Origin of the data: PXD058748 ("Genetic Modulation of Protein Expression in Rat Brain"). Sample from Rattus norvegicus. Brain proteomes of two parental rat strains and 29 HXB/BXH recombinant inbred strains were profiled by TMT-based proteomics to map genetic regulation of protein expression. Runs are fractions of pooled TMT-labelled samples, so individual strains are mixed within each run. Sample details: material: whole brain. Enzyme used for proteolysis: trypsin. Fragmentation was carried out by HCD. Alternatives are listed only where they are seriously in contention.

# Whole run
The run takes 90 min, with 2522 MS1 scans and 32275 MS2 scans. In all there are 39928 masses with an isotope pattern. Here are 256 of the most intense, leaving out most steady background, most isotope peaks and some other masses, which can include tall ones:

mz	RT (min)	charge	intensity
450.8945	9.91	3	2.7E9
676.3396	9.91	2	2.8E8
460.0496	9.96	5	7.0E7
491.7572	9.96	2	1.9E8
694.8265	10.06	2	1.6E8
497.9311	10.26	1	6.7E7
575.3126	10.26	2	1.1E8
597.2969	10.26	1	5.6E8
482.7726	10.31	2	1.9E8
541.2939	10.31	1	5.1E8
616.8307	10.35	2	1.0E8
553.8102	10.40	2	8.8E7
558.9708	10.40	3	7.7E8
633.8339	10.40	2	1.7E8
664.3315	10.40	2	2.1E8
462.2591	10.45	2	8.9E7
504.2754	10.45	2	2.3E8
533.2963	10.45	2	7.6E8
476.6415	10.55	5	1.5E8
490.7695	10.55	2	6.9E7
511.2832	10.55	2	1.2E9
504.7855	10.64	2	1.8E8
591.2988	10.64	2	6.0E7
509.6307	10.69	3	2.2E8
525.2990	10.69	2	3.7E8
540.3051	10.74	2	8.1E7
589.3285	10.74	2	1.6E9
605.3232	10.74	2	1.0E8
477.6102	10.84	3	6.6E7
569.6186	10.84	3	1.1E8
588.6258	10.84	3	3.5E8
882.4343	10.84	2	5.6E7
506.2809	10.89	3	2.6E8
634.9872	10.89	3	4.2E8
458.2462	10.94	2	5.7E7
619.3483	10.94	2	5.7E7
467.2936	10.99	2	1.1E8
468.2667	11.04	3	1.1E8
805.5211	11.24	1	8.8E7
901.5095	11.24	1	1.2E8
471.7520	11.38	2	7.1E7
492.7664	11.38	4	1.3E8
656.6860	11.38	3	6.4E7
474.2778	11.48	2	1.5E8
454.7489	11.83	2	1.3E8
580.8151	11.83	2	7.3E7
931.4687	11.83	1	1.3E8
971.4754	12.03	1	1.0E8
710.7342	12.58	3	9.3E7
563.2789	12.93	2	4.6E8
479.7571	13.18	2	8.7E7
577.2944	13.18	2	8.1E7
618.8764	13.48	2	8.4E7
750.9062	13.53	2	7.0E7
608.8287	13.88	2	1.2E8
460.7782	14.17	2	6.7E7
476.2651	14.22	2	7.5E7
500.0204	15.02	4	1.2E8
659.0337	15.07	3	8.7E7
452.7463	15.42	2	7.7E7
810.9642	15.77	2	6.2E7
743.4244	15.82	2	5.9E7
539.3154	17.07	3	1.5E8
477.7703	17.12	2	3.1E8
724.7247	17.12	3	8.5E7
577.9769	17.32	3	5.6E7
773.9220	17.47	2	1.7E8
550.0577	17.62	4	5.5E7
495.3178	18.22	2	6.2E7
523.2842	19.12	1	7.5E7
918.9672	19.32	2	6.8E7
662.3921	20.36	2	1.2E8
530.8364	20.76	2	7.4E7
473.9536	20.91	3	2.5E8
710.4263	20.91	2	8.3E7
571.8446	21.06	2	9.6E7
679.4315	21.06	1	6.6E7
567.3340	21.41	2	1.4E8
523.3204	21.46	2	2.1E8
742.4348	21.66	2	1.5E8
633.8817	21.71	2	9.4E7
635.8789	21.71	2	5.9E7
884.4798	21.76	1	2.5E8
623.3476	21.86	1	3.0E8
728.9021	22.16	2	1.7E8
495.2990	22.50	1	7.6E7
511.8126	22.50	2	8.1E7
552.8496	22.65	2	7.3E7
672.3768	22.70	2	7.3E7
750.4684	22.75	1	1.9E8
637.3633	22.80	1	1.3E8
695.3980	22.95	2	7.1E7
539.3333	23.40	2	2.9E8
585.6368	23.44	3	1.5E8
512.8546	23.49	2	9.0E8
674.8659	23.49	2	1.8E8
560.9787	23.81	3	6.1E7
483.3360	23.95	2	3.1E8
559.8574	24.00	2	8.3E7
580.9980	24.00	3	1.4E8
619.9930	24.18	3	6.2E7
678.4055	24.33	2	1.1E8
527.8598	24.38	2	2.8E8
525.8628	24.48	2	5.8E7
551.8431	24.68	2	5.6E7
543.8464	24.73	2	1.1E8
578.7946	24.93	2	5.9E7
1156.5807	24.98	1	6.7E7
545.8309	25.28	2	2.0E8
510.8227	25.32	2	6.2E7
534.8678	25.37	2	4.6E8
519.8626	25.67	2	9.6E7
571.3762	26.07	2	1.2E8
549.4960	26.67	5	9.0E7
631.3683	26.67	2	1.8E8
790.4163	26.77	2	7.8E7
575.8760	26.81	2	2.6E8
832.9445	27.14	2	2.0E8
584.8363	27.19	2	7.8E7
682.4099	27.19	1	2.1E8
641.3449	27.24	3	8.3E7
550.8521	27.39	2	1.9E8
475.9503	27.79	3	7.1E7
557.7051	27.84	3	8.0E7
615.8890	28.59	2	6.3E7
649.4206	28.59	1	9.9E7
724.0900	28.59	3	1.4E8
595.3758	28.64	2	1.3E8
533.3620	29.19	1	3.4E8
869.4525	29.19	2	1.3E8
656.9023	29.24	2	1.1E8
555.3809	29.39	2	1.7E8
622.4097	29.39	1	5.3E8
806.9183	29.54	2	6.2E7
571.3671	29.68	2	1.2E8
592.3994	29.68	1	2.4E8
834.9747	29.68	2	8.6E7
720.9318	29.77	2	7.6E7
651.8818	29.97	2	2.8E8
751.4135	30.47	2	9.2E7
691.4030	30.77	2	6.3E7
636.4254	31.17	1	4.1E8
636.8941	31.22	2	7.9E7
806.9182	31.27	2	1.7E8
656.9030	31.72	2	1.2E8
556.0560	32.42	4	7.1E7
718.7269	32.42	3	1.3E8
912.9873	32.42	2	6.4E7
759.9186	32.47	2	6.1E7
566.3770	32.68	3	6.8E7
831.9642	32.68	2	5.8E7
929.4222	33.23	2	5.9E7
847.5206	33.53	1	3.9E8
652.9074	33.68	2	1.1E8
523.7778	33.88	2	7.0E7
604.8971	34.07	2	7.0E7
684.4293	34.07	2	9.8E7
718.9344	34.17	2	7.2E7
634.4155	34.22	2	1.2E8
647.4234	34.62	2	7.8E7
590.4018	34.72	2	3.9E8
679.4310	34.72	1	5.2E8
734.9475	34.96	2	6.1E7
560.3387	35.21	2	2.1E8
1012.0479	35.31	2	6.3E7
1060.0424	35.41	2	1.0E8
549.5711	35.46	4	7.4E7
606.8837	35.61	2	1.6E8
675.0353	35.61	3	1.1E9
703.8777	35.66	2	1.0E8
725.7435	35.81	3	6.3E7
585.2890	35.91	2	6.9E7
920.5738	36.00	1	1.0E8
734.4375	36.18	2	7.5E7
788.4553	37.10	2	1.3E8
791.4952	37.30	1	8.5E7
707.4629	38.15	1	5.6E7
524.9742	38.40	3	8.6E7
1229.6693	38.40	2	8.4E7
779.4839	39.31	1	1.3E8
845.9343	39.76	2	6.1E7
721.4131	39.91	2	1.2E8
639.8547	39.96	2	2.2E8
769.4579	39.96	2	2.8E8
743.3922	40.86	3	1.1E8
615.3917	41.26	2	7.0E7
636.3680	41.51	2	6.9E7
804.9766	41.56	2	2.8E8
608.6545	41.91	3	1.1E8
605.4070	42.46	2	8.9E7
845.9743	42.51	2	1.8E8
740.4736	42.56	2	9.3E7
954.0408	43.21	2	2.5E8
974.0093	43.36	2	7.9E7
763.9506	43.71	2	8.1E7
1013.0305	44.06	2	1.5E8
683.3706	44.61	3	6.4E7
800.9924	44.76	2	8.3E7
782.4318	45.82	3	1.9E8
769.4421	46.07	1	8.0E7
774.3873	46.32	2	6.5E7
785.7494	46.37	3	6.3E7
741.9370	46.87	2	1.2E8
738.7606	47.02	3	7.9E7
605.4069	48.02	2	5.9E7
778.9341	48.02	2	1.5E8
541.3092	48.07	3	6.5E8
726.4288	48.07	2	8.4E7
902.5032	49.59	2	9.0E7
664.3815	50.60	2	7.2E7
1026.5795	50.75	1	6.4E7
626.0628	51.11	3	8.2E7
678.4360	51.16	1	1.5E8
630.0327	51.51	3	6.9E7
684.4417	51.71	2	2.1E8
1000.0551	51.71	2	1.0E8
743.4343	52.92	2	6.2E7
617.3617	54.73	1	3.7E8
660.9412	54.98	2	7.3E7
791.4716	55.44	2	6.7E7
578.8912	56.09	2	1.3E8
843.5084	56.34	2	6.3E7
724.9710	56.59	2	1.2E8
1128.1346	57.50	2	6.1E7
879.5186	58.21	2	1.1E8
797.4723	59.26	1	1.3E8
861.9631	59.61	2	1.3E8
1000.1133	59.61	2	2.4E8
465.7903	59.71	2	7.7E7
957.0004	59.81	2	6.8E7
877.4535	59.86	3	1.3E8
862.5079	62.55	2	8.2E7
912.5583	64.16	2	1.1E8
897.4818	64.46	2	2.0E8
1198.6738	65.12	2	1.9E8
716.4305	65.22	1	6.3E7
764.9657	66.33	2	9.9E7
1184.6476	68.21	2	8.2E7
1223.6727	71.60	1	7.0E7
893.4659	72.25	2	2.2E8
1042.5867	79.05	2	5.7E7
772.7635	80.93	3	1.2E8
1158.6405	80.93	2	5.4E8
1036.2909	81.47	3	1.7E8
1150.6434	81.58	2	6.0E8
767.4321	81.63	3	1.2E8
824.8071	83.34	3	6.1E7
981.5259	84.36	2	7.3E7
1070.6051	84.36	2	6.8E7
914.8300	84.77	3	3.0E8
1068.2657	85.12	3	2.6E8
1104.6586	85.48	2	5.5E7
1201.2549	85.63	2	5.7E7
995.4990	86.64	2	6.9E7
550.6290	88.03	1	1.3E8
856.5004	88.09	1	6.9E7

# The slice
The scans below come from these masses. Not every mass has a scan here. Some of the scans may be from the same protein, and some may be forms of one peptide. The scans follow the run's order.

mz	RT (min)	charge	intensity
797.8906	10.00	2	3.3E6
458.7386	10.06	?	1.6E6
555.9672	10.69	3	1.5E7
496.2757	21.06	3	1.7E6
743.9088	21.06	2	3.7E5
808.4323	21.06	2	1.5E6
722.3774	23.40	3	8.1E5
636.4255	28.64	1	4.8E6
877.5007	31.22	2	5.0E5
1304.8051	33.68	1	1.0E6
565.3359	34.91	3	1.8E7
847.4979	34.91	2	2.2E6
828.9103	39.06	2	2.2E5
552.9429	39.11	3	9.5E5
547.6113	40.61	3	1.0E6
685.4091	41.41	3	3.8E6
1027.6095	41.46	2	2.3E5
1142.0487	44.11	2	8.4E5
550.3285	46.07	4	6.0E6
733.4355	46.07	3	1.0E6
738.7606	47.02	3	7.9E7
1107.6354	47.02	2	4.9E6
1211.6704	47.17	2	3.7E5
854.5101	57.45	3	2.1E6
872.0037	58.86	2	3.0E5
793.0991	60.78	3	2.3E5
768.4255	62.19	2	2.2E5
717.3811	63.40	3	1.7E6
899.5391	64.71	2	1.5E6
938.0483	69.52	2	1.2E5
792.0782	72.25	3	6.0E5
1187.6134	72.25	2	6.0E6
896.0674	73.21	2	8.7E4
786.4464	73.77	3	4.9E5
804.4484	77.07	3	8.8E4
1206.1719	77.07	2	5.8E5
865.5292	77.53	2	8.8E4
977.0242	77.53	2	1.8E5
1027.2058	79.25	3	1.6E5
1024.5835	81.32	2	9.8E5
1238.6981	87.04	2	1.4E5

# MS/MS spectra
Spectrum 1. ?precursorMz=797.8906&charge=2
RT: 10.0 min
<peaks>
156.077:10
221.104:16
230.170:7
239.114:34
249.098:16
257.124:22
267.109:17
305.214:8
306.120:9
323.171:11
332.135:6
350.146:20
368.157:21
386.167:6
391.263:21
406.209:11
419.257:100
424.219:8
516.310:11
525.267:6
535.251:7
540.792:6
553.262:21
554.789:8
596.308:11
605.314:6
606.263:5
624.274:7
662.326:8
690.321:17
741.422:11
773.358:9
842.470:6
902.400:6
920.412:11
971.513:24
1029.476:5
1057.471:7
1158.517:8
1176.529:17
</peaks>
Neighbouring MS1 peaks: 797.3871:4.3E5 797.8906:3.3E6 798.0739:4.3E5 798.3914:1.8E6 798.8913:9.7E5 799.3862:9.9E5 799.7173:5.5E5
Assignments:
419.26 b1
239.11 y2-18
971.51 b6
257.12 y2
553.26 int. PPQTE
391.26 a1
368.16 y3-18
267.11 int. EH
1176.53 y10
690.32 int. PPQTEH
249.10 int. EH-18
596.31 b8-18^2
323.17 int. PPQ
516.31 b2
741.42 b4
1158.52 y10-18
424.22 int. PPQT
554.79 b7^2
305.21 intact tag
624.27 y5
842.47 b5
605.31 b8^2
386.17 y3
606.26 y5-18
Peptide matches:
  [+304.2071]-NPPQTEHTEHT, 99%
Source protein: Carboxylesterase 1C (Ces1c, P10959)

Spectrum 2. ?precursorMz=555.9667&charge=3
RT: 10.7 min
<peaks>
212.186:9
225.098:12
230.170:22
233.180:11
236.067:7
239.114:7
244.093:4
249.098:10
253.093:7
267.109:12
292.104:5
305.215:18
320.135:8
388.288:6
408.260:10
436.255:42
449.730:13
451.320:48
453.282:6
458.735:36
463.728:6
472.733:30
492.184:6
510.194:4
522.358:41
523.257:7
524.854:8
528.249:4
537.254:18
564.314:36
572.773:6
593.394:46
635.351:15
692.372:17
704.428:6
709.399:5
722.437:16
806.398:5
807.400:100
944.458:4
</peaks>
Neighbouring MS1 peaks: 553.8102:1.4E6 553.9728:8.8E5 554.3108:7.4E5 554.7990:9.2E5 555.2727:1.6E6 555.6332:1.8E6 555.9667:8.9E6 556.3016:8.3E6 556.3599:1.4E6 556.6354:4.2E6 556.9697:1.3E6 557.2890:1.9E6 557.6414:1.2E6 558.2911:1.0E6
Assignments:
807.40 b5
451.32 y1
593.39 y3
436.26 b1
522.36 y2
564.31 b2
472.73 b6^2
537.25 b7^2
305.22 intact tag
692.37 b4
722.44 y4
635.35 b3
267.11 int. HE
225.10 int. DH-28
249.10 int. HE-18
408.26 a1
239.11 int. HE-28
253.09 int. DH
463.73 b6-18^2
704.43 y4-18
572.77 b8^2
528.25 b7-18^2
244.09 int. AGD
944.46 b6
Peptide matches:
  [+304.2071]-MQAGDHEAAK[+304.2071], 99%
Source protein: Calcium/calmodulin-dependent protein kinase type IV (Camk4, P13234)

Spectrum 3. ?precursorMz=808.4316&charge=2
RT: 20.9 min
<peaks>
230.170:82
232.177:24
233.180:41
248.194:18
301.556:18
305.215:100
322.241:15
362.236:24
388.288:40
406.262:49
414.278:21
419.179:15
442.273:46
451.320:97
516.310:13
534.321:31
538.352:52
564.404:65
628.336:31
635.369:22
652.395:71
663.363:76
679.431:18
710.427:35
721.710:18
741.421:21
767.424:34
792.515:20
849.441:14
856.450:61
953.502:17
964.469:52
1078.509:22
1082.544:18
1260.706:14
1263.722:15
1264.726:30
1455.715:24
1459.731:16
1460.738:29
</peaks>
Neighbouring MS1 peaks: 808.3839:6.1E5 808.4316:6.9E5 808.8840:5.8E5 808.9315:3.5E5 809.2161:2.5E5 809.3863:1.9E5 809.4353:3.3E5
Assignments:
305.22 intact tag
451.32 y1
663.36 b3
652.40 y3
538.35 y2
964.47 b5
406.26 b1
767.42 y4
534.32 b2
635.37 a3
1078.51 b6
1082.54 y6
953.50 y5
849.44 b4
516.31 b2-18
Peptide matches:
  [+304.2071]-TQEWDNSK[+304.2071], 99%
Source protein: Teneurin transmembrane protein 4 (Tenm4, A0ABK0LJN5)

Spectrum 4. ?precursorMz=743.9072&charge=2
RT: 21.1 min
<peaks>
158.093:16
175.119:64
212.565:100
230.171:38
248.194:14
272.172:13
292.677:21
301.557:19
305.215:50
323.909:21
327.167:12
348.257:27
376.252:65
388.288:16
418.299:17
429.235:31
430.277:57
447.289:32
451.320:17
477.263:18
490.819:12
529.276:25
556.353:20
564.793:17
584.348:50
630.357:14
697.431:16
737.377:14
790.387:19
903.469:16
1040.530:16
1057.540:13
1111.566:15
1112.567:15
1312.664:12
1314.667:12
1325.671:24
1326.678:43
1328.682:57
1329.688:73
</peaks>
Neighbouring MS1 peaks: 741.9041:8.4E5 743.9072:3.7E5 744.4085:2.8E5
Assignments:
376.25 b1
175.12 y1
430.28 y4
305.22 intact tag
584.35 b3
447.29 b2
429.24 b5^2
348.26 a1
529.28 b7^2
556.35 a3
790.39 y7
564.79 b8^2
903.47 y8
697.43 b4
158.09 y1-17
1040.53 y9
1112.57 y10 M+1
1111.57 y10
630.36 y6
1057.54 b7
Peptide matches:
  [+304.2071]-AAHLC[+57.0215]AEAALR, 99%
Source protein: Proliferation-associated protein 2G4 (Pa2g4, Q6AYD3)

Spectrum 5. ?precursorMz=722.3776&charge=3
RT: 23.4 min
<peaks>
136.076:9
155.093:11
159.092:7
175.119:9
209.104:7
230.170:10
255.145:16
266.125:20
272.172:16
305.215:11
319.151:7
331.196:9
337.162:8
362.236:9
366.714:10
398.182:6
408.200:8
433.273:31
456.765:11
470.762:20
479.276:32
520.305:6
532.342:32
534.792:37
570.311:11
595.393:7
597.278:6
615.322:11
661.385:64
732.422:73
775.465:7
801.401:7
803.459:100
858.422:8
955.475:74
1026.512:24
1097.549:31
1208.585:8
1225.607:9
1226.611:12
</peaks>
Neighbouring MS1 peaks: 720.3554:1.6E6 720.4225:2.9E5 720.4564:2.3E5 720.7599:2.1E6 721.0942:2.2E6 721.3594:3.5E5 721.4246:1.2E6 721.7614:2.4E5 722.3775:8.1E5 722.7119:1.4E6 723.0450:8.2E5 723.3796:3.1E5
Assignments:
803.46 b6
955.48 y9
732.42 b5
661.39 b4
534.79 b8^2
532.34 b3
1097.55 y11
433.27 b2
1026.51 y10
470.76 b7^2
266.13 int. HQ
272.17 y2
255.15 y2-17
1226.61 y12 M+1
305.22 intact tag
570.31 b9^2
615.32 y6
175.12 y1
362.24 b1
1225.61 y12
858.42 y8
337.16 int. AHQ
1208.59 y12-17
408.20 int. AAHQ
159.09 imm. W
775.47 a6
209.10 int. AH
801.40 y7
398.18 int. PGWG
597.28 int. PGWGAQ
Peptide matches:
  [+304.2071]-GAVEAAHQAAPGWGAQSPR, 99%
Source protein: Aldehyde dehydrogenase family 16 member A1 (Aldh16a1, Q3T1L0)

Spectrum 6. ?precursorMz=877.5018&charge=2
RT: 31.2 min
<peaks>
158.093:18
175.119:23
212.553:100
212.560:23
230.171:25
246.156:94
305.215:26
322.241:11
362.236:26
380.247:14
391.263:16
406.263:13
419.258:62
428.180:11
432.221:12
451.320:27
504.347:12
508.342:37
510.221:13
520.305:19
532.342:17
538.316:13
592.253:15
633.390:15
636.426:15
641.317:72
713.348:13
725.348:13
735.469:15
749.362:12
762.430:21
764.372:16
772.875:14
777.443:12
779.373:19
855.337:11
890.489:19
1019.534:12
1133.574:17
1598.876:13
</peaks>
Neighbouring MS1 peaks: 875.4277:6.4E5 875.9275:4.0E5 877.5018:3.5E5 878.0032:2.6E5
Assignments:
419.26 b1
508.34 y2
451.32 y1
305.22 intact tag
762.43 b4
890.49 b5
1133.57 b7
532.34 b2
391.26 a1
735.47 y4
633.39 b3
504.35 a2
1019.53 b6
Peptide matches:
  [+304.2071]-NITEQENLGK[+304.2071], 99%
Source protein: Intraflagellar transport protein 81 homolog (Ift81, P83829)

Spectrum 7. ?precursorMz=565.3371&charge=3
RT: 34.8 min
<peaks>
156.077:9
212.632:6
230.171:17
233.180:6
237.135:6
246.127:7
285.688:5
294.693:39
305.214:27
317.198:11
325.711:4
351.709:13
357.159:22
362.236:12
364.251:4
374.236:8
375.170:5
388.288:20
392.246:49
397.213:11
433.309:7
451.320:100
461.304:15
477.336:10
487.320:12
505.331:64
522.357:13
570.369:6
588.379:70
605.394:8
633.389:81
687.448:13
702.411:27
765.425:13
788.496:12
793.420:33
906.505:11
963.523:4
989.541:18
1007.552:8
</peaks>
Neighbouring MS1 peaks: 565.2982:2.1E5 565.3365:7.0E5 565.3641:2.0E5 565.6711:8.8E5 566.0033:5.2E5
Assignments:
451.32 y1
633.39 b3
588.38 y2
505.33 b2
392.25 b1
294.69 y2^2
793.42 b4
305.21 intact tag
357.16 int. C[+57.0215]LT-18
989.54 b6-18
687.45 y3
765.43 a4
487.32 b2-18
788.50 y4
906.51 b5
477.34 a2
605.39 a3
1007.55 b6
433.31 y1-18
237.14 int. VH
570.37 y2-18
375.17 int. C[+57.0215]LT
364.25 a1
Peptide matches:
  [+304.2071]-SIQC[+57.0215]LTVHK[+304.2071], 99%
Source protein: WD repeat-containing protein 1 (Wdr1, Q5RKI0)

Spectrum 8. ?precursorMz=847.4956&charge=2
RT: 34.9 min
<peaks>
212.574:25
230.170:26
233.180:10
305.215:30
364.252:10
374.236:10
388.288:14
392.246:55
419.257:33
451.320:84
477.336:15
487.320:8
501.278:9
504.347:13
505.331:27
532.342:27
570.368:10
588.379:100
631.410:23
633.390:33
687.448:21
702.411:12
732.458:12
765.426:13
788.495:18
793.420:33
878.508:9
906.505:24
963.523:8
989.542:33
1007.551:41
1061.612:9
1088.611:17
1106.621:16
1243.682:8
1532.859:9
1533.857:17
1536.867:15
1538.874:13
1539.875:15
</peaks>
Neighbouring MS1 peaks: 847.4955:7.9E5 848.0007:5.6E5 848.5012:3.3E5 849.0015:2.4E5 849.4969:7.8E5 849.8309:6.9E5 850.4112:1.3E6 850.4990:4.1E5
Same neutral mass as scan 7, in a different charge state and at about the same time. Shared peaks include scan 7's b3, b4, b5, b6, y1, y2, y3 and y4.
Assignments:
588.38 y2
451.32 y1
392.25 b1
1007.55 b6
793.42 b4
989.54 b6-18
633.39 b3
305.22 intact tag
505.33 b2
906.51 b5
687.45 y3
788.50 y4
1088.61 b7-18
1106.62 b7
477.34 a2
765.43 a4
364.25 a1
570.37 y2-18
878.51 a5
1061.61 y6
487.32 b2-18
1243.68 b8
Peptide matches:
  [+304.2071]-SIQC[+57.0215]LTVHK[+304.2071], 90%
Source protein: WD repeat-containing protein 1 (Wdr1, Q5RKI0)

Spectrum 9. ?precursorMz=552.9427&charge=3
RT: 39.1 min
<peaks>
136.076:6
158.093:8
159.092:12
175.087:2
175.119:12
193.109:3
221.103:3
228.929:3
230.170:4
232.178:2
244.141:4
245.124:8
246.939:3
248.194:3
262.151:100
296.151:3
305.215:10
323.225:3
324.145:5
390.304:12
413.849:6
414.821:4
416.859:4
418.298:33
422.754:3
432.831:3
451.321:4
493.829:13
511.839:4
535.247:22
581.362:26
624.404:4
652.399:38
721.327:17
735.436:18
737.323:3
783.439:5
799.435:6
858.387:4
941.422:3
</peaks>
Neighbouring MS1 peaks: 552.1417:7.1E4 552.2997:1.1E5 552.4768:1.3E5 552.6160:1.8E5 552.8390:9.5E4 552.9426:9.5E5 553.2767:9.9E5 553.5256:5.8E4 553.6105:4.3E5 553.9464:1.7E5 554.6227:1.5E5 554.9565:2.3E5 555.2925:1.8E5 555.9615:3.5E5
Assignments:
262.15 y2
652.40 b3
418.30 b1
581.36 b2
535.25 y5
735.44 b4-64
721.33 y6
390.30 a1
175.12 y1
159.09 imm. W
305.22 intact tag
245.12 y2-17
158.09 y1-17
136.08 imm. Y
799.44 b4
324.15 int. HW
624.40 a3
244.14 y2-18
858.39 y7
296.15 int. HW-28
941.42 y8-64
Peptide matches:
  [+304.2071]-IYAM[+15.9949]HWGTDSR, 99%
Source protein: Guanine nucleotide-binding protein G(I)/G(S)/G(T) subunit beta-2 (Gnb2, P54313) (or a close relative)

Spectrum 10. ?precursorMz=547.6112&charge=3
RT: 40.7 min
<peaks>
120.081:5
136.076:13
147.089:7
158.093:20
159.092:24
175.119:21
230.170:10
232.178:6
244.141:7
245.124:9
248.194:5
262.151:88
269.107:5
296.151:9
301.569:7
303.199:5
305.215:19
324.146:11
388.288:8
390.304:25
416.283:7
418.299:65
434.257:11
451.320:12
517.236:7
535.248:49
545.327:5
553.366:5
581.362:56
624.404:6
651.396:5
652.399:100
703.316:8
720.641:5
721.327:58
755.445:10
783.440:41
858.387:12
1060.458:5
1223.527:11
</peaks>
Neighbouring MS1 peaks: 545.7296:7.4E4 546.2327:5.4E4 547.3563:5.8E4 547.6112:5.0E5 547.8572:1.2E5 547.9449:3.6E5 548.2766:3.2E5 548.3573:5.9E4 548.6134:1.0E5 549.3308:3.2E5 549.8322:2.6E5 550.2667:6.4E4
Relative to scan 9, this peptide measures about 15.99 Da lighter. Recurring here: scan 9's b1, b2, b3, y1, y2, y5, y6 and y7. Moved by the same mass: that scan's b4 to 783.44.
Assignments:
652.40 b3
262.15 y2
418.30 b1
721.33 y6
581.36 b2
535.25 y5
783.44 b4
390.30 a1
159.09 imm. W
175.12 y1
158.09 y1-17
305.22 intact tag
136.08 imm. Y
858.39 y7
324.15 int. HW
1223.53 y10
755.45 a4
245.12 y2-17
296.15 int. HW-28
703.32 y6-18
244.14 y2-18
517.24 y5-18
624.40 a3
553.37 a2
1060.46 y9
269.11 int. MH
Peptide matches:
  [+304.2071]-IYAMHWGTDSR, 99%
Source protein: Guanine nucleotide-binding protein G(I)/G(S)/G(T) subunit beta-2 (Gnb2, P54313) (or a close relative)

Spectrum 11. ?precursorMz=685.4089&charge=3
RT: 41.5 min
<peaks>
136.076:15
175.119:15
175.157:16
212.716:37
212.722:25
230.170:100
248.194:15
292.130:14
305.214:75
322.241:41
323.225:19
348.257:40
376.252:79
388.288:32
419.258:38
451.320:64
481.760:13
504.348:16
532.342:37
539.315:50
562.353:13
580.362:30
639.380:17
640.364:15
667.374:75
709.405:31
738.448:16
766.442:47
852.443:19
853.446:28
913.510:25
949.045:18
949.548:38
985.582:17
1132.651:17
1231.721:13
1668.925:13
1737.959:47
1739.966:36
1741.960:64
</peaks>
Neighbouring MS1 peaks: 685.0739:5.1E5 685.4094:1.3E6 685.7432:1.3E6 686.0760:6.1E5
Assignments:
376.25 b1
667.37 b3
305.21 intact tag
451.32 y1
539.32 b2
766.44 b4
348.26 a1
709.41 y3
580.36 y2
913.51 b5
639.38 a3
738.45 a4
136.08 imm. Y
562.35 y2-18
Peptide matches:
  [+304.2071]-AYQVFK[+304.2071]EEK[+304.2071], 99%
Source protein: LanC like glutathione S-transferase 2 (Lancl2, A0ABK0LJ32)

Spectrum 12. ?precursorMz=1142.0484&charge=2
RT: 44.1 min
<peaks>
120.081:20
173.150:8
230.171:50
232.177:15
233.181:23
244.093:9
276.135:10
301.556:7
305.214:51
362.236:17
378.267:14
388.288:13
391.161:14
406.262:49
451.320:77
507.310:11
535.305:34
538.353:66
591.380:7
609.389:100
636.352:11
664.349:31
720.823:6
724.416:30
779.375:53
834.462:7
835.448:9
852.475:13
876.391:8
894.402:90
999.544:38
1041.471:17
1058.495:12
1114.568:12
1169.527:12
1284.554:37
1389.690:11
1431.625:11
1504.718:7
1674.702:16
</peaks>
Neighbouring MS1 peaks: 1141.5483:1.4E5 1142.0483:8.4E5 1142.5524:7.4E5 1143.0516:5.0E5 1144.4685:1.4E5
Assignments:
609.39 y3
894.40 b5
451.32 y1
538.35 y2
779.38 b4
305.21 intact tag
406.26 b1
999.54 y6
1284.55 b8
535.31 b2
664.35 b3
724.42 y4
120.08 imm. F
1041.47 b6
1674.70 b11
378.27 a1
391.16 int. DFQ
852.48 y5
1114.57 y7
1169.53 b7
507.31 a2
1389.69 y9
1431.63 b9
636.35 a3
276.14 int. FQ
835.45 y5-17
244.09 int. QD
876.39 b5-18
591.38 y3-18
1504.72 y10
834.46 y5-18
Peptide matches:
  [+304.2071]-TEEDDFQDFQDASK[+304.2071], 99%
Source protein: Isoform 2 of Synergin gamma (Synrg, Q9JKC9-2) (or a close relative)

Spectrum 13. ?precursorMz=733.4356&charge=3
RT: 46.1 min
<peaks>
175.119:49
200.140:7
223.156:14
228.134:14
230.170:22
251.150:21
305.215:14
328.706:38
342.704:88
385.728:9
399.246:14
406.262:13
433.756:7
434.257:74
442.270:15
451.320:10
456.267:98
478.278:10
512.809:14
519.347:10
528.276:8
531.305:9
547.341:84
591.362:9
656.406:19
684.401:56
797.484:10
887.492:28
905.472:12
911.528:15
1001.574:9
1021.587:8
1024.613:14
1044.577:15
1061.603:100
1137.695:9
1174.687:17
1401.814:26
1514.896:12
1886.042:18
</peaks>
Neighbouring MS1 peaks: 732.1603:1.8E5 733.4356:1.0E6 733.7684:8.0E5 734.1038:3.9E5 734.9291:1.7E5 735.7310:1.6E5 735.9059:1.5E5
Assignments:
1061.60 y6
456.27 b5^2
342.70 b3^2
547.34 b2
434.26 b1
684.40 b3
175.12 y1
887.49 int. PNK[+304.2071]QD
1401.81 y9
251.15 int. LH
656.41 a3
1174.69 y7
911.53 b5
1044.58 y6-17
1024.61 b6
223.16 int. LH-28
512.81 b6^2
305.22 intact tag
399.25 b4^2
228.13 int. IN
406.26 a1
1514.90 y10
797.48 b4
519.35 a2
478.28 int. LHIN
531.31 y6^2
1137.70 b7
200.14 int. IN-28
Peptide matches:
  [+304.2071]-ELHINLIPNK[+304.2071]QDR, 99%
Source protein: Heat shock protein HSP 90-alpha (Hsp90aa1, P82995)

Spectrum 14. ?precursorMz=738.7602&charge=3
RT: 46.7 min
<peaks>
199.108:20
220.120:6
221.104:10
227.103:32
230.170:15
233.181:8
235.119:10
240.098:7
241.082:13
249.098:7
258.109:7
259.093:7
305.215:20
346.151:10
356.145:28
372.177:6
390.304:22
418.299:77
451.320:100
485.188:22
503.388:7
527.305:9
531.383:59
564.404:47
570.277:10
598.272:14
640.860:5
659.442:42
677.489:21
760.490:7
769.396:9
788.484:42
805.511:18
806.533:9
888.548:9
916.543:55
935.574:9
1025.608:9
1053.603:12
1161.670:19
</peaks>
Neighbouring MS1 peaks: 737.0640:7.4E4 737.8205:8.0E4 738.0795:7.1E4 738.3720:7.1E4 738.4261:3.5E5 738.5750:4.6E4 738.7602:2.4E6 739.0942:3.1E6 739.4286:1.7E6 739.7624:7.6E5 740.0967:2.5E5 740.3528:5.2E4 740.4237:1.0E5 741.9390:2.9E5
Assignments:
451.32 y1
418.30 b1
531.38 b2
916.54 b5
564.40 y2
659.44 b3
788.48 b4
227.10 int. PE
356.15 int. PEE
485.19 int. PEEE
390.30 a1
677.49 y3
305.22 intact tag
199.11 int. PE-28
1161.67 y7
598.27 int. PEEEL
241.08 int. EE-18
1053.60 b6
235.12 int. HP
769.40 b10^2
806.53 y4
527.31 b6^2
1025.61 a6
888.55 a5
935.57 y5
760.49 a4
258.11 int. QE
240.10 int. QE-18
259.09 int. EE
503.39 a2
372.18 int. EEL
640.86 y8-18^2
Peptide matches:
  [+304.2071]-LIQEQHPEEELIK[+304.2071], 99%
Source protein: Spectrin alpha chain, non-erythrocytic 1 (Sptan1, P16086)

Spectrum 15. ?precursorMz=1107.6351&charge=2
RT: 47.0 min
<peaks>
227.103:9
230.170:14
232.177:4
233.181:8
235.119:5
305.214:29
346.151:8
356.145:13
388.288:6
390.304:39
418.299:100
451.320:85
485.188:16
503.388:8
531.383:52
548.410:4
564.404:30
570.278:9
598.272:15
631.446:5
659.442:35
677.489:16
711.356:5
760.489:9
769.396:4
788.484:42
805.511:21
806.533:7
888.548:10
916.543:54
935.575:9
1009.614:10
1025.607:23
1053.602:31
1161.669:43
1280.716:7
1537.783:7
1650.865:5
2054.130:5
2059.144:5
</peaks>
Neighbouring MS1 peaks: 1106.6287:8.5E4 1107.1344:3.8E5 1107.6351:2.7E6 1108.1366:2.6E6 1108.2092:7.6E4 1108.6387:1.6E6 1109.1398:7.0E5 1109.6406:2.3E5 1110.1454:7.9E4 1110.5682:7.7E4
Same neutral mass as scan 14, in a different charge state and at about the same time. The peaks in common include scan 14's b6, b10^2, y1, y2, y3, y4, y5 and y7.
Assignments:
418.30 b1
451.32 y1
916.54 b5
531.38 b2
1161.67 y7
788.48 b4
390.30 a1
659.44 b3
1053.60 b6
564.40 y2
305.21 intact tag
1025.61 a6
677.49 y3
485.19 int. PEEE
598.27 int. PEEEL
356.15 int. PEE
888.55 a5
227.10 int. PE
760.49 a4
935.58 y5
503.39 a2
1537.78 b10
806.53 y4
1280.72 y8-18
631.45 a3
711.36 int. PEEELI
1650.87 b11
235.12 int. HP
769.40 b10^2
Peptide matches:
  [+304.2071]-LIQEQHPEEELIK[+304.2071], 99%
Source protein: Spectrin alpha chain, non-erythrocytic 1 (Sptan1, P16086)

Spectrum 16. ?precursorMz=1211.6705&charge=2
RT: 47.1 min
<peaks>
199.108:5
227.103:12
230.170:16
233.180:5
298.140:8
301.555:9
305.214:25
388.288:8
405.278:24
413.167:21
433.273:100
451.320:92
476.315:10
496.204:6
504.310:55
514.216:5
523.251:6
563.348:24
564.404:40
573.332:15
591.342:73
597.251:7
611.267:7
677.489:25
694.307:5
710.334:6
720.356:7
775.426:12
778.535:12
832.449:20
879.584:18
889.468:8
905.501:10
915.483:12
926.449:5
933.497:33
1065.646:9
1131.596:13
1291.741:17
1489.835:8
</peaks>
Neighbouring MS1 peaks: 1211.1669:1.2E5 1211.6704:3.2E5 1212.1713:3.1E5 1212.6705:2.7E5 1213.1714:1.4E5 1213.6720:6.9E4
Assignments:
433.27 b1
451.32 y1
591.34 b3
504.31 b2
564.40 y2
933.50 b7
677.49 y3
305.21 intact tag
563.35 a3
405.28 a1
413.17 int. PEAD
832.45 b6
879.58 y5
1291.74 y9
573.33 b3-18
1131.60 b9
915.48 b7-18
775.43 b5
227.10 int. PE
778.54 y4
905.50 a7
476.32 a2
1065.65 y7
1489.84 y11
298.14 int. PEA
611.27 int. PTPEAD
199.11 int. TP
514.22 int. PEADT
Peptide matches:
  [+304.2071]-QASPSGTPTPEADTTLLK[+304.2071], 99%
Source protein: GTP-binding protein REM 2 (Rem2, Q9WTY2)

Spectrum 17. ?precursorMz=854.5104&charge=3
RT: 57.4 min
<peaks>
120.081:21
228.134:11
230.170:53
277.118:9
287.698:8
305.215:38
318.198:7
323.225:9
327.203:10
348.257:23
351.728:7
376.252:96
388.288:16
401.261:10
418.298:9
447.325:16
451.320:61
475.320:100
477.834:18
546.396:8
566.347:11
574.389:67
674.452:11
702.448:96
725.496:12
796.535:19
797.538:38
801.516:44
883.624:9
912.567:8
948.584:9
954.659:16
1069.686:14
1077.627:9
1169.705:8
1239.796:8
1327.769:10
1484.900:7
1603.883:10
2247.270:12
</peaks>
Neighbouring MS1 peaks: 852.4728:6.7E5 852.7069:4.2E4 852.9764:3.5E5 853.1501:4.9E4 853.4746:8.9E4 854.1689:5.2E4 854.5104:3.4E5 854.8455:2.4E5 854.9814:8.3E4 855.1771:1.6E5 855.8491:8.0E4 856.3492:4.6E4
Assignments:
475.32 b2
376.25 b1
702.45 b4
574.39 b3
451.32 y1
801.52 b5
305.22 intact tag
348.26 a1
120.08 imm. F
477.83 y3^2
447.33 a2
954.66 y3
1069.69 y4
228.13 int. VQ
674.45 a4
327.20 int. VVQ
277.12 int. FE
948.58 b6
1077.63 b7
883.62 y2
546.40 a3
1239.80 y6
1484.90 y9
Peptide matches:
  [+304.2071]-AVVQVFEGTSGIDAK[+304.2071]K[+304.2071], 99%
Source protein: V-type proton ATPase subunit B, brain isoform (Atp6v1b2, P62815)

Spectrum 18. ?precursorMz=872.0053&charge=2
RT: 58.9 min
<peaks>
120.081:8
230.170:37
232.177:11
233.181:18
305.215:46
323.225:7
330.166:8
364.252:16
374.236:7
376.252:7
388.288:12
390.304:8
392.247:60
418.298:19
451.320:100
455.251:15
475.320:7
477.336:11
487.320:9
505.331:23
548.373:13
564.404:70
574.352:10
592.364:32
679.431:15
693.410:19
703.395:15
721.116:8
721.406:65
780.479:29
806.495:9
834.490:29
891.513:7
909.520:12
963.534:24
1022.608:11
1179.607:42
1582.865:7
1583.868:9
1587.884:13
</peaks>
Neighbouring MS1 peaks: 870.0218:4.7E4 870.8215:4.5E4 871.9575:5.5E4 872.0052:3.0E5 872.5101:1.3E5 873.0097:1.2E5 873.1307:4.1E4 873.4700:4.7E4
Assignments:
451.32 y1
564.40 y2
721.41 b4
392.25 b1
305.22 intact tag
1179.61 b8
592.36 b3
834.49 b5
780.48 y4
963.53 b6
505.33 b2
693.41 a4
364.25 a1
703.40 b4-18
679.43 y3
909.52 y5
1022.61 y6
477.34 a2
574.35 b3-18
806.50 a5
487.32 b2-18
330.17 int. LSE
891.51 y5-18
Peptide matches:
  [+304.2071]-SLSELETDIK[+304.2071], 99%
Source protein: Magnesium transporter MRS2 homolog, mitochondrial (Mrs2, Q9ET09)

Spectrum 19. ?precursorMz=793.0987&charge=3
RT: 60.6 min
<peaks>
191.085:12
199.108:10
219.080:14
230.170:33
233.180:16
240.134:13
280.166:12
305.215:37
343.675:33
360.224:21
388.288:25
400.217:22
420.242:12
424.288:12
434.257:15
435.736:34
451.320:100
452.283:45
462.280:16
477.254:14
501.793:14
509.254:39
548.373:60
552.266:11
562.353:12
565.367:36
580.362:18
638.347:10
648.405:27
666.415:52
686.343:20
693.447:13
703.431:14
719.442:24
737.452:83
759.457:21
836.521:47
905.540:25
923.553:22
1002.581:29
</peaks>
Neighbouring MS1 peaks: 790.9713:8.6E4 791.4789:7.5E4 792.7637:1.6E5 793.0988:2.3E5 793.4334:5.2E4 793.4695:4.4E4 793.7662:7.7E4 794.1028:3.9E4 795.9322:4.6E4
Assignments:
451.32 y1
737.45 b4
666.42 b3
836.52 b5
452.28 b1
305.22 intact tag
565.37 b2
1002.58 y6-64
648.41 b3-18
905.54 b6-18
719.44 b4-18
923.55 b6
580.36 y2
219.08 int. SM
693.45 y3
191.09 int. SM-28
562.35 y2-18
424.29 a1
Peptide matches:
  [+304.2071]-FLTAVSMEQPEM[+15.9949]LEK[+304.2071], 55%
  [+304.2071]-FLTAVSM[+15.9949]EQPEMLEK[+304.2071], 35%
Too few site-determining ions to place the modification firmly.
Source protein: Glutathione S-transferase kappa 1 (Gstk1, P24473)

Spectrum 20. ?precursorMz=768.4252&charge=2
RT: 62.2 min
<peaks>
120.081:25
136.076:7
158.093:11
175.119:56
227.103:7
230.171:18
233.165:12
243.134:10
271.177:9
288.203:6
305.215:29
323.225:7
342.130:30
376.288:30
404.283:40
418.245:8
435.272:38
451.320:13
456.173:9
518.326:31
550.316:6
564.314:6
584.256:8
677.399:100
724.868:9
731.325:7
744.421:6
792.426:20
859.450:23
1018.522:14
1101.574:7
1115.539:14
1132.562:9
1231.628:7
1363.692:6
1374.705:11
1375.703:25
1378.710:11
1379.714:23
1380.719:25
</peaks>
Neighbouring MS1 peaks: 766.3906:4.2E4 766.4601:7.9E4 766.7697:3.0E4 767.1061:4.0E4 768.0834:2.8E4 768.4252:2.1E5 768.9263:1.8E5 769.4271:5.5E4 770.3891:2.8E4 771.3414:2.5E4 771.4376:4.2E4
Assignments:
677.40 y5
175.12 y1
404.28 b1
435.27 y3
518.33 b2
376.29 a1
342.13 int. PED
305.22 intact tag
120.08 imm. F
859.45 b5
792.43 y6
1018.52 y8
1115.54 y9-17
158.09 y1-17
243.13 int. LE
271.18 y2-17
456.17 int. NPED
1132.56 y9
418.25 y3-17
584.26 int. PEDLE
1101.57 b7
731.33 int. PEDLEF
1231.63 b8-17
227.10 int. PE
288.20 y2
744.42 b4
564.31 y4
Peptide matches:
  [+304.2071]-VNPEDLEFIR, 99%
Source protein: TBC1 domain family member 25 (Tbc1d25, B1WBS1)

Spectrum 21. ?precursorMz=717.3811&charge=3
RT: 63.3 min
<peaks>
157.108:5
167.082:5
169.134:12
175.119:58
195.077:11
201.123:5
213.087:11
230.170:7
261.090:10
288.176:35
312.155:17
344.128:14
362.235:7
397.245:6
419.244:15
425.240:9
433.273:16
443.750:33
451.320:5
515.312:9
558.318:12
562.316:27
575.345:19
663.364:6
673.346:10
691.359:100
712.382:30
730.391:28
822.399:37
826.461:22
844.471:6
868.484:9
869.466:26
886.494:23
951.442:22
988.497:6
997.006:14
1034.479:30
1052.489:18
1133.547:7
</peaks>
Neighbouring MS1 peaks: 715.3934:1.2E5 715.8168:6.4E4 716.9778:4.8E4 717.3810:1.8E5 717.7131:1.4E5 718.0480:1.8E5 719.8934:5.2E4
Assignments:
691.36 b4
175.12 y1
822.40 b5
288.18 y4^2
443.75 y7^2
712.38 int. PVDIMR
1034.48 b7-18
730.39 y12^2
562.32 b3
869.47 y7-17
886.49 y7
951.44 b6
575.35 y4
1052.49 b7
312.16 int. PVD
433.27 b2
558.32 y4-17
261.09 int. EM
673.35 b4-18
425.24 int. IPVD
868.48 y7-18
1133.55 b8-18
362.24 b1
663.36 a4
201.12 int. TV
157.11 y1-18
Peptide matches:
  [+304.2071]-GAEEMETVIPVDIMRR, 99%
Source protein: Parkinson disease protein 7 homolog (Park7, O88767)

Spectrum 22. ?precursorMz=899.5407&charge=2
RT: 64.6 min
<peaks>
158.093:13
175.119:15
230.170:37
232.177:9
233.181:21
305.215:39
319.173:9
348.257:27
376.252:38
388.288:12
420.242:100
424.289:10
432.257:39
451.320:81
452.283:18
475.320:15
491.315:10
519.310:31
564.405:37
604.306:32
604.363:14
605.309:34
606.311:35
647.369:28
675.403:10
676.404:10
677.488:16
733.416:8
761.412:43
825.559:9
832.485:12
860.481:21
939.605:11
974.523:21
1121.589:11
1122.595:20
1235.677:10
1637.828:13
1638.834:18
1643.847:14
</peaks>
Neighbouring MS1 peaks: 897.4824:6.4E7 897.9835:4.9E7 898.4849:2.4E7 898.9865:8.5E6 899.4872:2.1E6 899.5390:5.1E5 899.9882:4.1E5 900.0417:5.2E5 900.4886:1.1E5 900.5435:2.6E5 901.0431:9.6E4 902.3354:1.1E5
Assignments:
420.24 b1
451.32 y1
761.41 b4
305.22 intact tag
564.41 y2
519.31 b2
647.37 b3
860.48 b5
974.52 b6
677.49 y3
832.49 a5
1121.59 b7
491.32 a2
733.42 a4
Peptide matches:
  [+304.2071]-DVQNVNFLLK[+304.2071], 99%
Source protein: Kinectin 1 (Ktn1, A0A8I6A4W2)

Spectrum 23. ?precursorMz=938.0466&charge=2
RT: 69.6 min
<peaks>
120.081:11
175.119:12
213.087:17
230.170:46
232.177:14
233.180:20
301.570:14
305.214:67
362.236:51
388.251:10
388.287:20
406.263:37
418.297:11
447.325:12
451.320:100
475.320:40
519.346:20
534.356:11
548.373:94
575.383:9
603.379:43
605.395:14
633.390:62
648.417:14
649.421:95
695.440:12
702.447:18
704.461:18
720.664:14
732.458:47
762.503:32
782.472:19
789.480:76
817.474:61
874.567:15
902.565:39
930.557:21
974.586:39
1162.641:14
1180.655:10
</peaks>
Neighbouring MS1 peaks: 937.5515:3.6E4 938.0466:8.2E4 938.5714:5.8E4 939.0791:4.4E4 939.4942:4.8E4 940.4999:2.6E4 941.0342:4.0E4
Assignments:
451.32 y1
548.37 y2
789.48 a5
305.21 intact tag
817.47 b5
362.24 b1
603.38 b3
475.32 b2
902.57 a6
930.56 b6
782.47 y4
702.45 b4
1162.64 b8-18
695.44 y3
447.33 a2
120.08 imm. F
1180.66 b8
575.38 a3
Peptide matches:
  [+304.2071]-GIQVDIYSFPK[+304.2071], 99%
Source protein: Vascular cell adhesion protein 1 (Vcam1, P29534)

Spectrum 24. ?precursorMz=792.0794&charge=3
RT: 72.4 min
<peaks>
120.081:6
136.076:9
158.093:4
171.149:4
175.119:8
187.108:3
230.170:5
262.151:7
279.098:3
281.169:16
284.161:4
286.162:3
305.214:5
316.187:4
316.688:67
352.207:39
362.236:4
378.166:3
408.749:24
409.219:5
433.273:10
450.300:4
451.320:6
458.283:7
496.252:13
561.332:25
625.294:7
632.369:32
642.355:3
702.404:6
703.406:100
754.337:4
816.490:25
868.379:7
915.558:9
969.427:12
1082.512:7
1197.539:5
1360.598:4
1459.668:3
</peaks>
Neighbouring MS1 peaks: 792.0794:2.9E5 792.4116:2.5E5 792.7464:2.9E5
Assignments:
703.41 b5
632.37 b4
816.49 b6
561.33 b3
496.25 y4
969.43 y8
433.27 b2
915.56 b7
136.08 imm. Y
175.12 y1
868.38 y7
1082.51 y9
262.15 y2
625.29 y5
120.08 imm. F
305.21 intact tag
409.22 y3
1197.54 y10
1360.60 y11
362.24 b1
158.09 y1-17
754.34 y6
279.10 int. YD
378.17 int. VYD
1459.67 y12
Peptide matches:
  [+304.2071]-GAQAAIVVYDITNEESFSR, 99%
Source protein: Ras-related protein Rab-5A (Rab5a, M0RC99)

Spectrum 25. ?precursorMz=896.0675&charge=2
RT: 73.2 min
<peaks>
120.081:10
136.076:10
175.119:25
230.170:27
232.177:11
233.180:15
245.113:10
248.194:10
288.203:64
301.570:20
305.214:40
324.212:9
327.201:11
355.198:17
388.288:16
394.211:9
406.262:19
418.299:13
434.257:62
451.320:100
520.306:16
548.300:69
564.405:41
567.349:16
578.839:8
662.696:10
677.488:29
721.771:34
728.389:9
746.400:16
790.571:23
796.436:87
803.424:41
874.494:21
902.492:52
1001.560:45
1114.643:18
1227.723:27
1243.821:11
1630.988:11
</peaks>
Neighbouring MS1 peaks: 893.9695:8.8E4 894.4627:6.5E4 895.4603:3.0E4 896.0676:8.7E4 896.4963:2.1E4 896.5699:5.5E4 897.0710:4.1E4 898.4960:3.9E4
Assignments:
451.32 y1
548.30 b2
434.26 b1
902.49 b6
1001.56 b7
564.41 y2
803.42 b5
305.21 intact tag
677.49 y3
1227.72 b9
790.57 y4
874.49 a6
406.26 a1
1114.64 b8
355.20 int. PTGV
746.40 b4
567.35 int. PTGVVL
520.31 a2
1243.82 y9
728.39 b4-18
Peptide matches:
  [+304.2071]-ENPTGVVLLLK[+304.2071], 99%
Source protein: Connector enhancer of kinase suppressor of ras 3 (Cnksr3, Q5SGD7)

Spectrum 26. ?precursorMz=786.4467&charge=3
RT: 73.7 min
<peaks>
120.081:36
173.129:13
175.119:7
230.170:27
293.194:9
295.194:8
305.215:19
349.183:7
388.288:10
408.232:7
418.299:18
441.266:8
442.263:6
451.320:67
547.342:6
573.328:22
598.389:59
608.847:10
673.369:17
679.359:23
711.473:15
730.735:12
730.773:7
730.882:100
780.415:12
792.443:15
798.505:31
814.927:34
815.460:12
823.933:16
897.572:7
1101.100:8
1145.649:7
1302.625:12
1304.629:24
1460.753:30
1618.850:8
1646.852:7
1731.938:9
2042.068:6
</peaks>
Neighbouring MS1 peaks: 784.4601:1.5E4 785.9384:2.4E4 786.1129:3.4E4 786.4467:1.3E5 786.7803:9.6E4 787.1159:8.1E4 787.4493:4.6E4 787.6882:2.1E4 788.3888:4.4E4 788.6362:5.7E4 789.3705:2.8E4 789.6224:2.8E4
Assignments:
730.88 b10^2
451.32 y1
598.39 y2
120.08 imm. F
814.93 b12-18^2
798.51 y4
1460.75 b10
573.33 b7^2
305.22 intact tag
418.30 b1
673.37 b9^2
823.93 b12^2
711.47 y3
780.42 b11^2
815.46 b4-17
608.85 b8^2
1646.85 b12
897.57 y5
1145.65 b7
408.23 b4-17^2
547.34 b2
Peptide matches:
  [+304.2071]-IERELAEAEDVSIFK[+304.2071], 99%
Source protein: ATP synthase F(0) complex subunit e, mitochondrial (Atp5me, P29419)

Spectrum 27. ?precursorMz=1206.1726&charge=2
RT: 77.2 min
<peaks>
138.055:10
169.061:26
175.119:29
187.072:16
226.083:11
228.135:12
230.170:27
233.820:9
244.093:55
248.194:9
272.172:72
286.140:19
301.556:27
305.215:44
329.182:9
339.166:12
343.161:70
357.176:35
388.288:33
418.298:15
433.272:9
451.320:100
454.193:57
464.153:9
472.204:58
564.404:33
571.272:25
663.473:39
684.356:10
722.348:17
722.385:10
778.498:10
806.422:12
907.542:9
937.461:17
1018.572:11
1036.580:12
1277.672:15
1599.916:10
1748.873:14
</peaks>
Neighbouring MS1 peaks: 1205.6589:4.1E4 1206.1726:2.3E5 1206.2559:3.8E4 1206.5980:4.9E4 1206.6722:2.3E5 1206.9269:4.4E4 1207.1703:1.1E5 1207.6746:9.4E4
Assignments:
451.32 y1
343.16 int. GGLD
472.20 b5
454.19 b5-18
244.09 b3
305.22 intact tag
663.47 y3
357.18 b4
564.40 y2
169.06 b2-18
571.27 b6
286.14 int. GLD
187.07 b2
1748.87 b13
1036.58 y6
339.17 b4-18
806.42 int. K[+304.2071]EED
228.14 int. GGL
226.08 b3-18
1018.57 y6-18
684.36 b7
778.50 y4
1599.92 y8
329.18 a4
907.54 y5
Peptide matches:
  [+42.0106]-SGGLDVLQMK[+304.2071]EEDVLK[+304.2071], 99%
Source protein: Small ribosomal subunit protein uS2 (Rpsa, P38983)

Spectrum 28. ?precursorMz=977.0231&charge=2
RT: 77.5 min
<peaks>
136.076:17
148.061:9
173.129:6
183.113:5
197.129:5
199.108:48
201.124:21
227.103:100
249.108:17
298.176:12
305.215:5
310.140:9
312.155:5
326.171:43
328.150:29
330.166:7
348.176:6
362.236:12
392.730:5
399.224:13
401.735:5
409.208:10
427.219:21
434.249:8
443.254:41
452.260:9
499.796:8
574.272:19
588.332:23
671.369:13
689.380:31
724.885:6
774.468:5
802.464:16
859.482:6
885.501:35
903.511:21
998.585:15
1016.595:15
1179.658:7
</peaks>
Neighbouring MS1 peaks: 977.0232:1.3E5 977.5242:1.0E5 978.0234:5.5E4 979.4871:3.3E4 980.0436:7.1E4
Assignments:
326.17 int. PEV
885.50 b6-18
689.38 b4
328.15 int. PET
588.33 b3
903.51 b6
427.22 int. VTPE
574.27 y5
136.08 imm. Y
249.11 y2
802.46 b5
1016.60 b7
998.59 b7-18
671.37 b4-18
298.18 int. VTP
362.24 b1
310.14 int. PET-18
148.06 y1
1179.66 b8
330.17 y3-18
348.18 y3
305.22 intact tag
774.47 a5
Peptide matches:
  [+304.2071]-GPETLTLYVTPEVTE, 99%
Source protein: Serine protease HTRA2, mitochondrial (Htra2, F7FLZ6)

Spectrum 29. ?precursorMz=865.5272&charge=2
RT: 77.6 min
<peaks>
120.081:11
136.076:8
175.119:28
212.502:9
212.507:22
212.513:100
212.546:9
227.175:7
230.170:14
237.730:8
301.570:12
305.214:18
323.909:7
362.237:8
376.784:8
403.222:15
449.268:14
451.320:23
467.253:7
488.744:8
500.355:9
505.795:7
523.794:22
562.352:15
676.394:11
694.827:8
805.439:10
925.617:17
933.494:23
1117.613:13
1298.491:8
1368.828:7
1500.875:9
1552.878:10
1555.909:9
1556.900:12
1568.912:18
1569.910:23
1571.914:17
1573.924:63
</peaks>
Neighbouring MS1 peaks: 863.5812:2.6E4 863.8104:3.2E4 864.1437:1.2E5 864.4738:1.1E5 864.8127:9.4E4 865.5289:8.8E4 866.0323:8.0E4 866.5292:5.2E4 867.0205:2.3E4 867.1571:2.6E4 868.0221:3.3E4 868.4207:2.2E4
Assignments:
175.12 y1
933.49 b6
305.21 intact tag
925.62 y8
562.35 b3
449.27 b2
1117.61 b8
676.39 b4
805.44 b5
500.36 y4
362.24 b1
1368.83 y12
Peptide matches:
  [+304.2071]-GSLNEQIALVLIR, 99%
Source protein: Acyl-CoA-binding domain-containing protein 5 (Acbd5, A0FKI7)

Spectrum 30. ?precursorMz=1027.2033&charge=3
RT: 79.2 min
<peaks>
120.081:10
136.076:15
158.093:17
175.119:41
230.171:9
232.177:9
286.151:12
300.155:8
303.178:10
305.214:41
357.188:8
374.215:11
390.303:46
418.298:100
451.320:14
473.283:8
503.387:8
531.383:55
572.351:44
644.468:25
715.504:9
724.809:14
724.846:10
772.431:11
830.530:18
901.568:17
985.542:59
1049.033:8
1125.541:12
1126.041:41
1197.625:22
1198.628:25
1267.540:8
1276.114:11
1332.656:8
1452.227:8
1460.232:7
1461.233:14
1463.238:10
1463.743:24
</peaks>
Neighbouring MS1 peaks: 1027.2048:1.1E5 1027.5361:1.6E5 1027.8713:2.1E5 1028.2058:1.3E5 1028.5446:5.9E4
Assignments:
418.30 b1
985.54 y10
531.38 b2
390.30 a1
572.35 y6
305.21 intact tag
175.12 y1
644.47 b3
1198.63 y12 M+1
1197.63 y12
830.53 b5
901.57 b6
158.09 y1-17
136.08 imm. Y
286.15 y3-17
1125.54 y22^2
374.22 y4
772.43 y8
303.18 y3
715.50 b4
357.19 y4-17
300.16 int. LAD
473.28 y5
503.39 a2
Peptide matches:
  [+304.2071]-LLLADAYSGC[+57.0215]MAGVRPDNVAEVVAGAR, 99%
Source protein: Kelch repeat and BTB domain containing 11 (Kbtbd11, D4A5J1)

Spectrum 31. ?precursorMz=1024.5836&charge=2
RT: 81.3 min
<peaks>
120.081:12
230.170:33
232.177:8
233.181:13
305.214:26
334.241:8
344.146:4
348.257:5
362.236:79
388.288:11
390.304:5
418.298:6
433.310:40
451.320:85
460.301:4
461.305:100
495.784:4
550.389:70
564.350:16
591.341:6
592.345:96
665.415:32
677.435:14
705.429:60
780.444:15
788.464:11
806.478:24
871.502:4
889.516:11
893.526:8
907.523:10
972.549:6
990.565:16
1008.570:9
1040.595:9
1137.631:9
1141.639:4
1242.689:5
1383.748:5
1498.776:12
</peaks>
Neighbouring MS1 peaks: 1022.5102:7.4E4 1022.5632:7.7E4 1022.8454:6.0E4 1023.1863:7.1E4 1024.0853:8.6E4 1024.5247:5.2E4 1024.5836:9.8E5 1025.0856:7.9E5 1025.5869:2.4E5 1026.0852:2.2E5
Assignments:
461.31 b2
592.35 b3
451.32 y1
362.24 b1
550.39 y2
705.43 b4
433.31 a2
665.42 y3
305.21 intact tag
806.48 b5
990.57 b7-18
564.35 a3
780.44 y4
677.44 a4
1498.78 b11
120.08 imm. F
788.46 b5-18
889.52 b6-18
907.52 b6
1040.60 y6
1008.57 b7
1137.63 b8-18
893.53 y5
334.24 a1
1383.75 b10
1242.69 y8
344.15 int. LDD
1141.64 y7
Peptide matches:
  [+304.2071]-GVMLTTTFLDDVK[+304.2071], 99%
Source protein: Complement component C9 (C9, Q62930)

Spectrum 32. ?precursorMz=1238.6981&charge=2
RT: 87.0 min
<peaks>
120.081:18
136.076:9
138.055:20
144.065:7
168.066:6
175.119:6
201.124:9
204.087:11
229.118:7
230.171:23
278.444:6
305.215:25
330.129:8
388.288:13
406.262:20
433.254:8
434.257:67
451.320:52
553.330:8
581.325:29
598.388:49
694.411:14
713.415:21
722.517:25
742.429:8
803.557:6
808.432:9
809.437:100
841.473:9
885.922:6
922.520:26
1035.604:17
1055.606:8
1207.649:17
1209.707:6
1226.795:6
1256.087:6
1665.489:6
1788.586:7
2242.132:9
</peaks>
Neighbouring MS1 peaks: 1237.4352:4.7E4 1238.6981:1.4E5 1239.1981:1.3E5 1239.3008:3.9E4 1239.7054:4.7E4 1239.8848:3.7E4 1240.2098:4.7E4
Assignments:
809.44 b4
434.26 b1
451.32 y1
598.39 y2
581.33 b2
922.52 b5
305.22 intact tag
713.42 y3
406.26 a1
120.08 imm. F
1035.60 b6
1207.65 b8
694.41 b3
841.47 y4
201.12 int. LD-28
553.33 a2
1055.61 y6
229.12 int. LD
Peptide matches:
  [+304.2071]-EFLDLLGDTITLQDFK[+304.2071], 99%
Source protein: RAP1 GTPase activating protein 2 (Rap1gap2, A0A8I6AMZ1)

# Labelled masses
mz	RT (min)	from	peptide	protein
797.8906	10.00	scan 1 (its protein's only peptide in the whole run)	[+304.2071]-NPPQTEHTEHT	Ces1c (rests on one peptide)
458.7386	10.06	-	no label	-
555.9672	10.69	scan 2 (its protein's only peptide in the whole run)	[+304.2071]-MQAGDHEAAK[+304.2071]	Camk4 (rests on one peptide)
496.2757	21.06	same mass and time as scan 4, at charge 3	[+304.2071]-AAHLC[+57.0215]AEAALR	Pa2g4
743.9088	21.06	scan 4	[+304.2071]-AAHLC[+57.0215]AEAALR	Pa2g4
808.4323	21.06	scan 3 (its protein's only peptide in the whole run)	[+304.2071]-TQEWDNSK[+304.2071]	Tenm4 (rests on one peptide)
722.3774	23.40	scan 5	[+304.2071]-GAVEAAHQAAPGWGAQSPR	Aldh16a1
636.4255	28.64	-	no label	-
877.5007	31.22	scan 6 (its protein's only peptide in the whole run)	[+304.2071]-NITEQENLGK[+304.2071]	Ift81 (rests on one peptide)
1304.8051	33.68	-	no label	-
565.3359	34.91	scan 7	[+304.2071]-SIQC[+57.0215]LTVHK[+304.2071]	Wdr1
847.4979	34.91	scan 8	[+304.2071]-SIQC[+57.0215]LTVHK[+304.2071]	Wdr1
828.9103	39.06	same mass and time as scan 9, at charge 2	[+304.2071]-IYAM[+15.9949]HWGTDSR	Gnb2 (or a close relative)
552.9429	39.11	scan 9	[+304.2071]-IYAM[+15.9949]HWGTDSR	Gnb2 (or a close relative)
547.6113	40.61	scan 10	[+304.2071]-IYAMHWGTDSR	Gnb2 (or a close relative)
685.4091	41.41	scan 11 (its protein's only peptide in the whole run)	[+304.2071]-AYQVFK[+304.2071]EEK[+304.2071]	Lancl2 (rests on one peptide)
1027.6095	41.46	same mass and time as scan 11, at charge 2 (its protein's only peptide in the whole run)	[+304.2071]-AYQVFK[+304.2071]EEK[+304.2071]	Lancl2 (rests on one peptide)
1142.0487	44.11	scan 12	[+304.2071]-TEEDDFQDFQDASK[+304.2071]	Synrg (or a close relative)
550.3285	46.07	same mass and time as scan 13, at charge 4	[+304.2071]-ELHINLIPNK[+304.2071]QDR	Hsp90aa1
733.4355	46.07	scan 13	[+304.2071]-ELHINLIPNK[+304.2071]QDR	Hsp90aa1
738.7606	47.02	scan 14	[+304.2071]-LIQEQHPEEELIK[+304.2071]	Sptan1
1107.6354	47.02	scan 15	[+304.2071]-LIQEQHPEEELIK[+304.2071]	Sptan1
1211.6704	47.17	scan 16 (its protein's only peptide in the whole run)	[+304.2071]-QASPSGTPTPEADTTLLK[+304.2071]	Rem2 (rests on one peptide)
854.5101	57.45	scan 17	[+304.2071]-AVVQVFEGTSGIDAK[+304.2071]K[+304.2071]	Atp6v1b2
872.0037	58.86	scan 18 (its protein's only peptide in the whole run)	[+304.2071]-SLSELETDIK[+304.2071]	Mrs2 (rests on one peptide)
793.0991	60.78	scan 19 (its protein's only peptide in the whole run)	[+304.2071]-FLTAVSMEQPEM[+15.9949]LEK[+304.2071] (site uncertain)	Gstk1 (rests on one peptide)
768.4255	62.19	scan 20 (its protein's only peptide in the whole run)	[+304.2071]-VNPEDLEFIR	Tbc1d25 (rests on one peptide)
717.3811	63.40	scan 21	[+304.2071]-GAEEMETVIPVDIMRR	Park7
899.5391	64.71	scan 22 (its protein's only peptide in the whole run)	[+304.2071]-DVQNVNFLLK[+304.2071]	Ktn1 (rests on one peptide)
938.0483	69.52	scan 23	[+304.2071]-GIQVDIYSFPK[+304.2071]	Vcam1
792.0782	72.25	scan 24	[+304.2071]-GAQAAIVVYDITNEESFSR	Rab5a
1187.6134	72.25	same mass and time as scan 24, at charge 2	[+304.2071]-GAQAAIVVYDITNEESFSR	Rab5a
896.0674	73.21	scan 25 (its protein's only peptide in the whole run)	[+304.2071]-ENPTGVVLLLK[+304.2071]	Cnksr3 (rests on one peptide)
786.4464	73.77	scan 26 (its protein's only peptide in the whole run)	[+304.2071]-IERELAEAEDVSIFK[+304.2071]	Atp5me (rests on one peptide)
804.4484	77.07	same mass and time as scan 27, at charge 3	[+42.0106]-SGGLDVLQMK[+304.2071]EEDVLK[+304.2071]	Rpsa
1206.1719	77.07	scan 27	[+42.0106]-SGGLDVLQMK[+304.2071]EEDVLK[+304.2071]	Rpsa
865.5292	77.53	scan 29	[+304.2071]-GSLNEQIALVLIR	Acbd5
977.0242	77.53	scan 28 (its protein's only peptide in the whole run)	[+304.2071]-GPETLTLYVTPEVTE	Htra2 (rests on one peptide)
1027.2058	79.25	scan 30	[+304.2071]-LLLADAYSGC[+57.0215]MAGVRPDNVAEVVAGAR	Kbtbd11
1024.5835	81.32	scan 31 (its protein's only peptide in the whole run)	[+304.2071]-GVMLTTTFLDDVK[+304.2071]	C9 (rests on one peptide)
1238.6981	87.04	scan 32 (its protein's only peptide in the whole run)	[+304.2071]-EFLDLLGDTITLQDFK[+304.2071]	Rap1gap2 (rests on one peptide)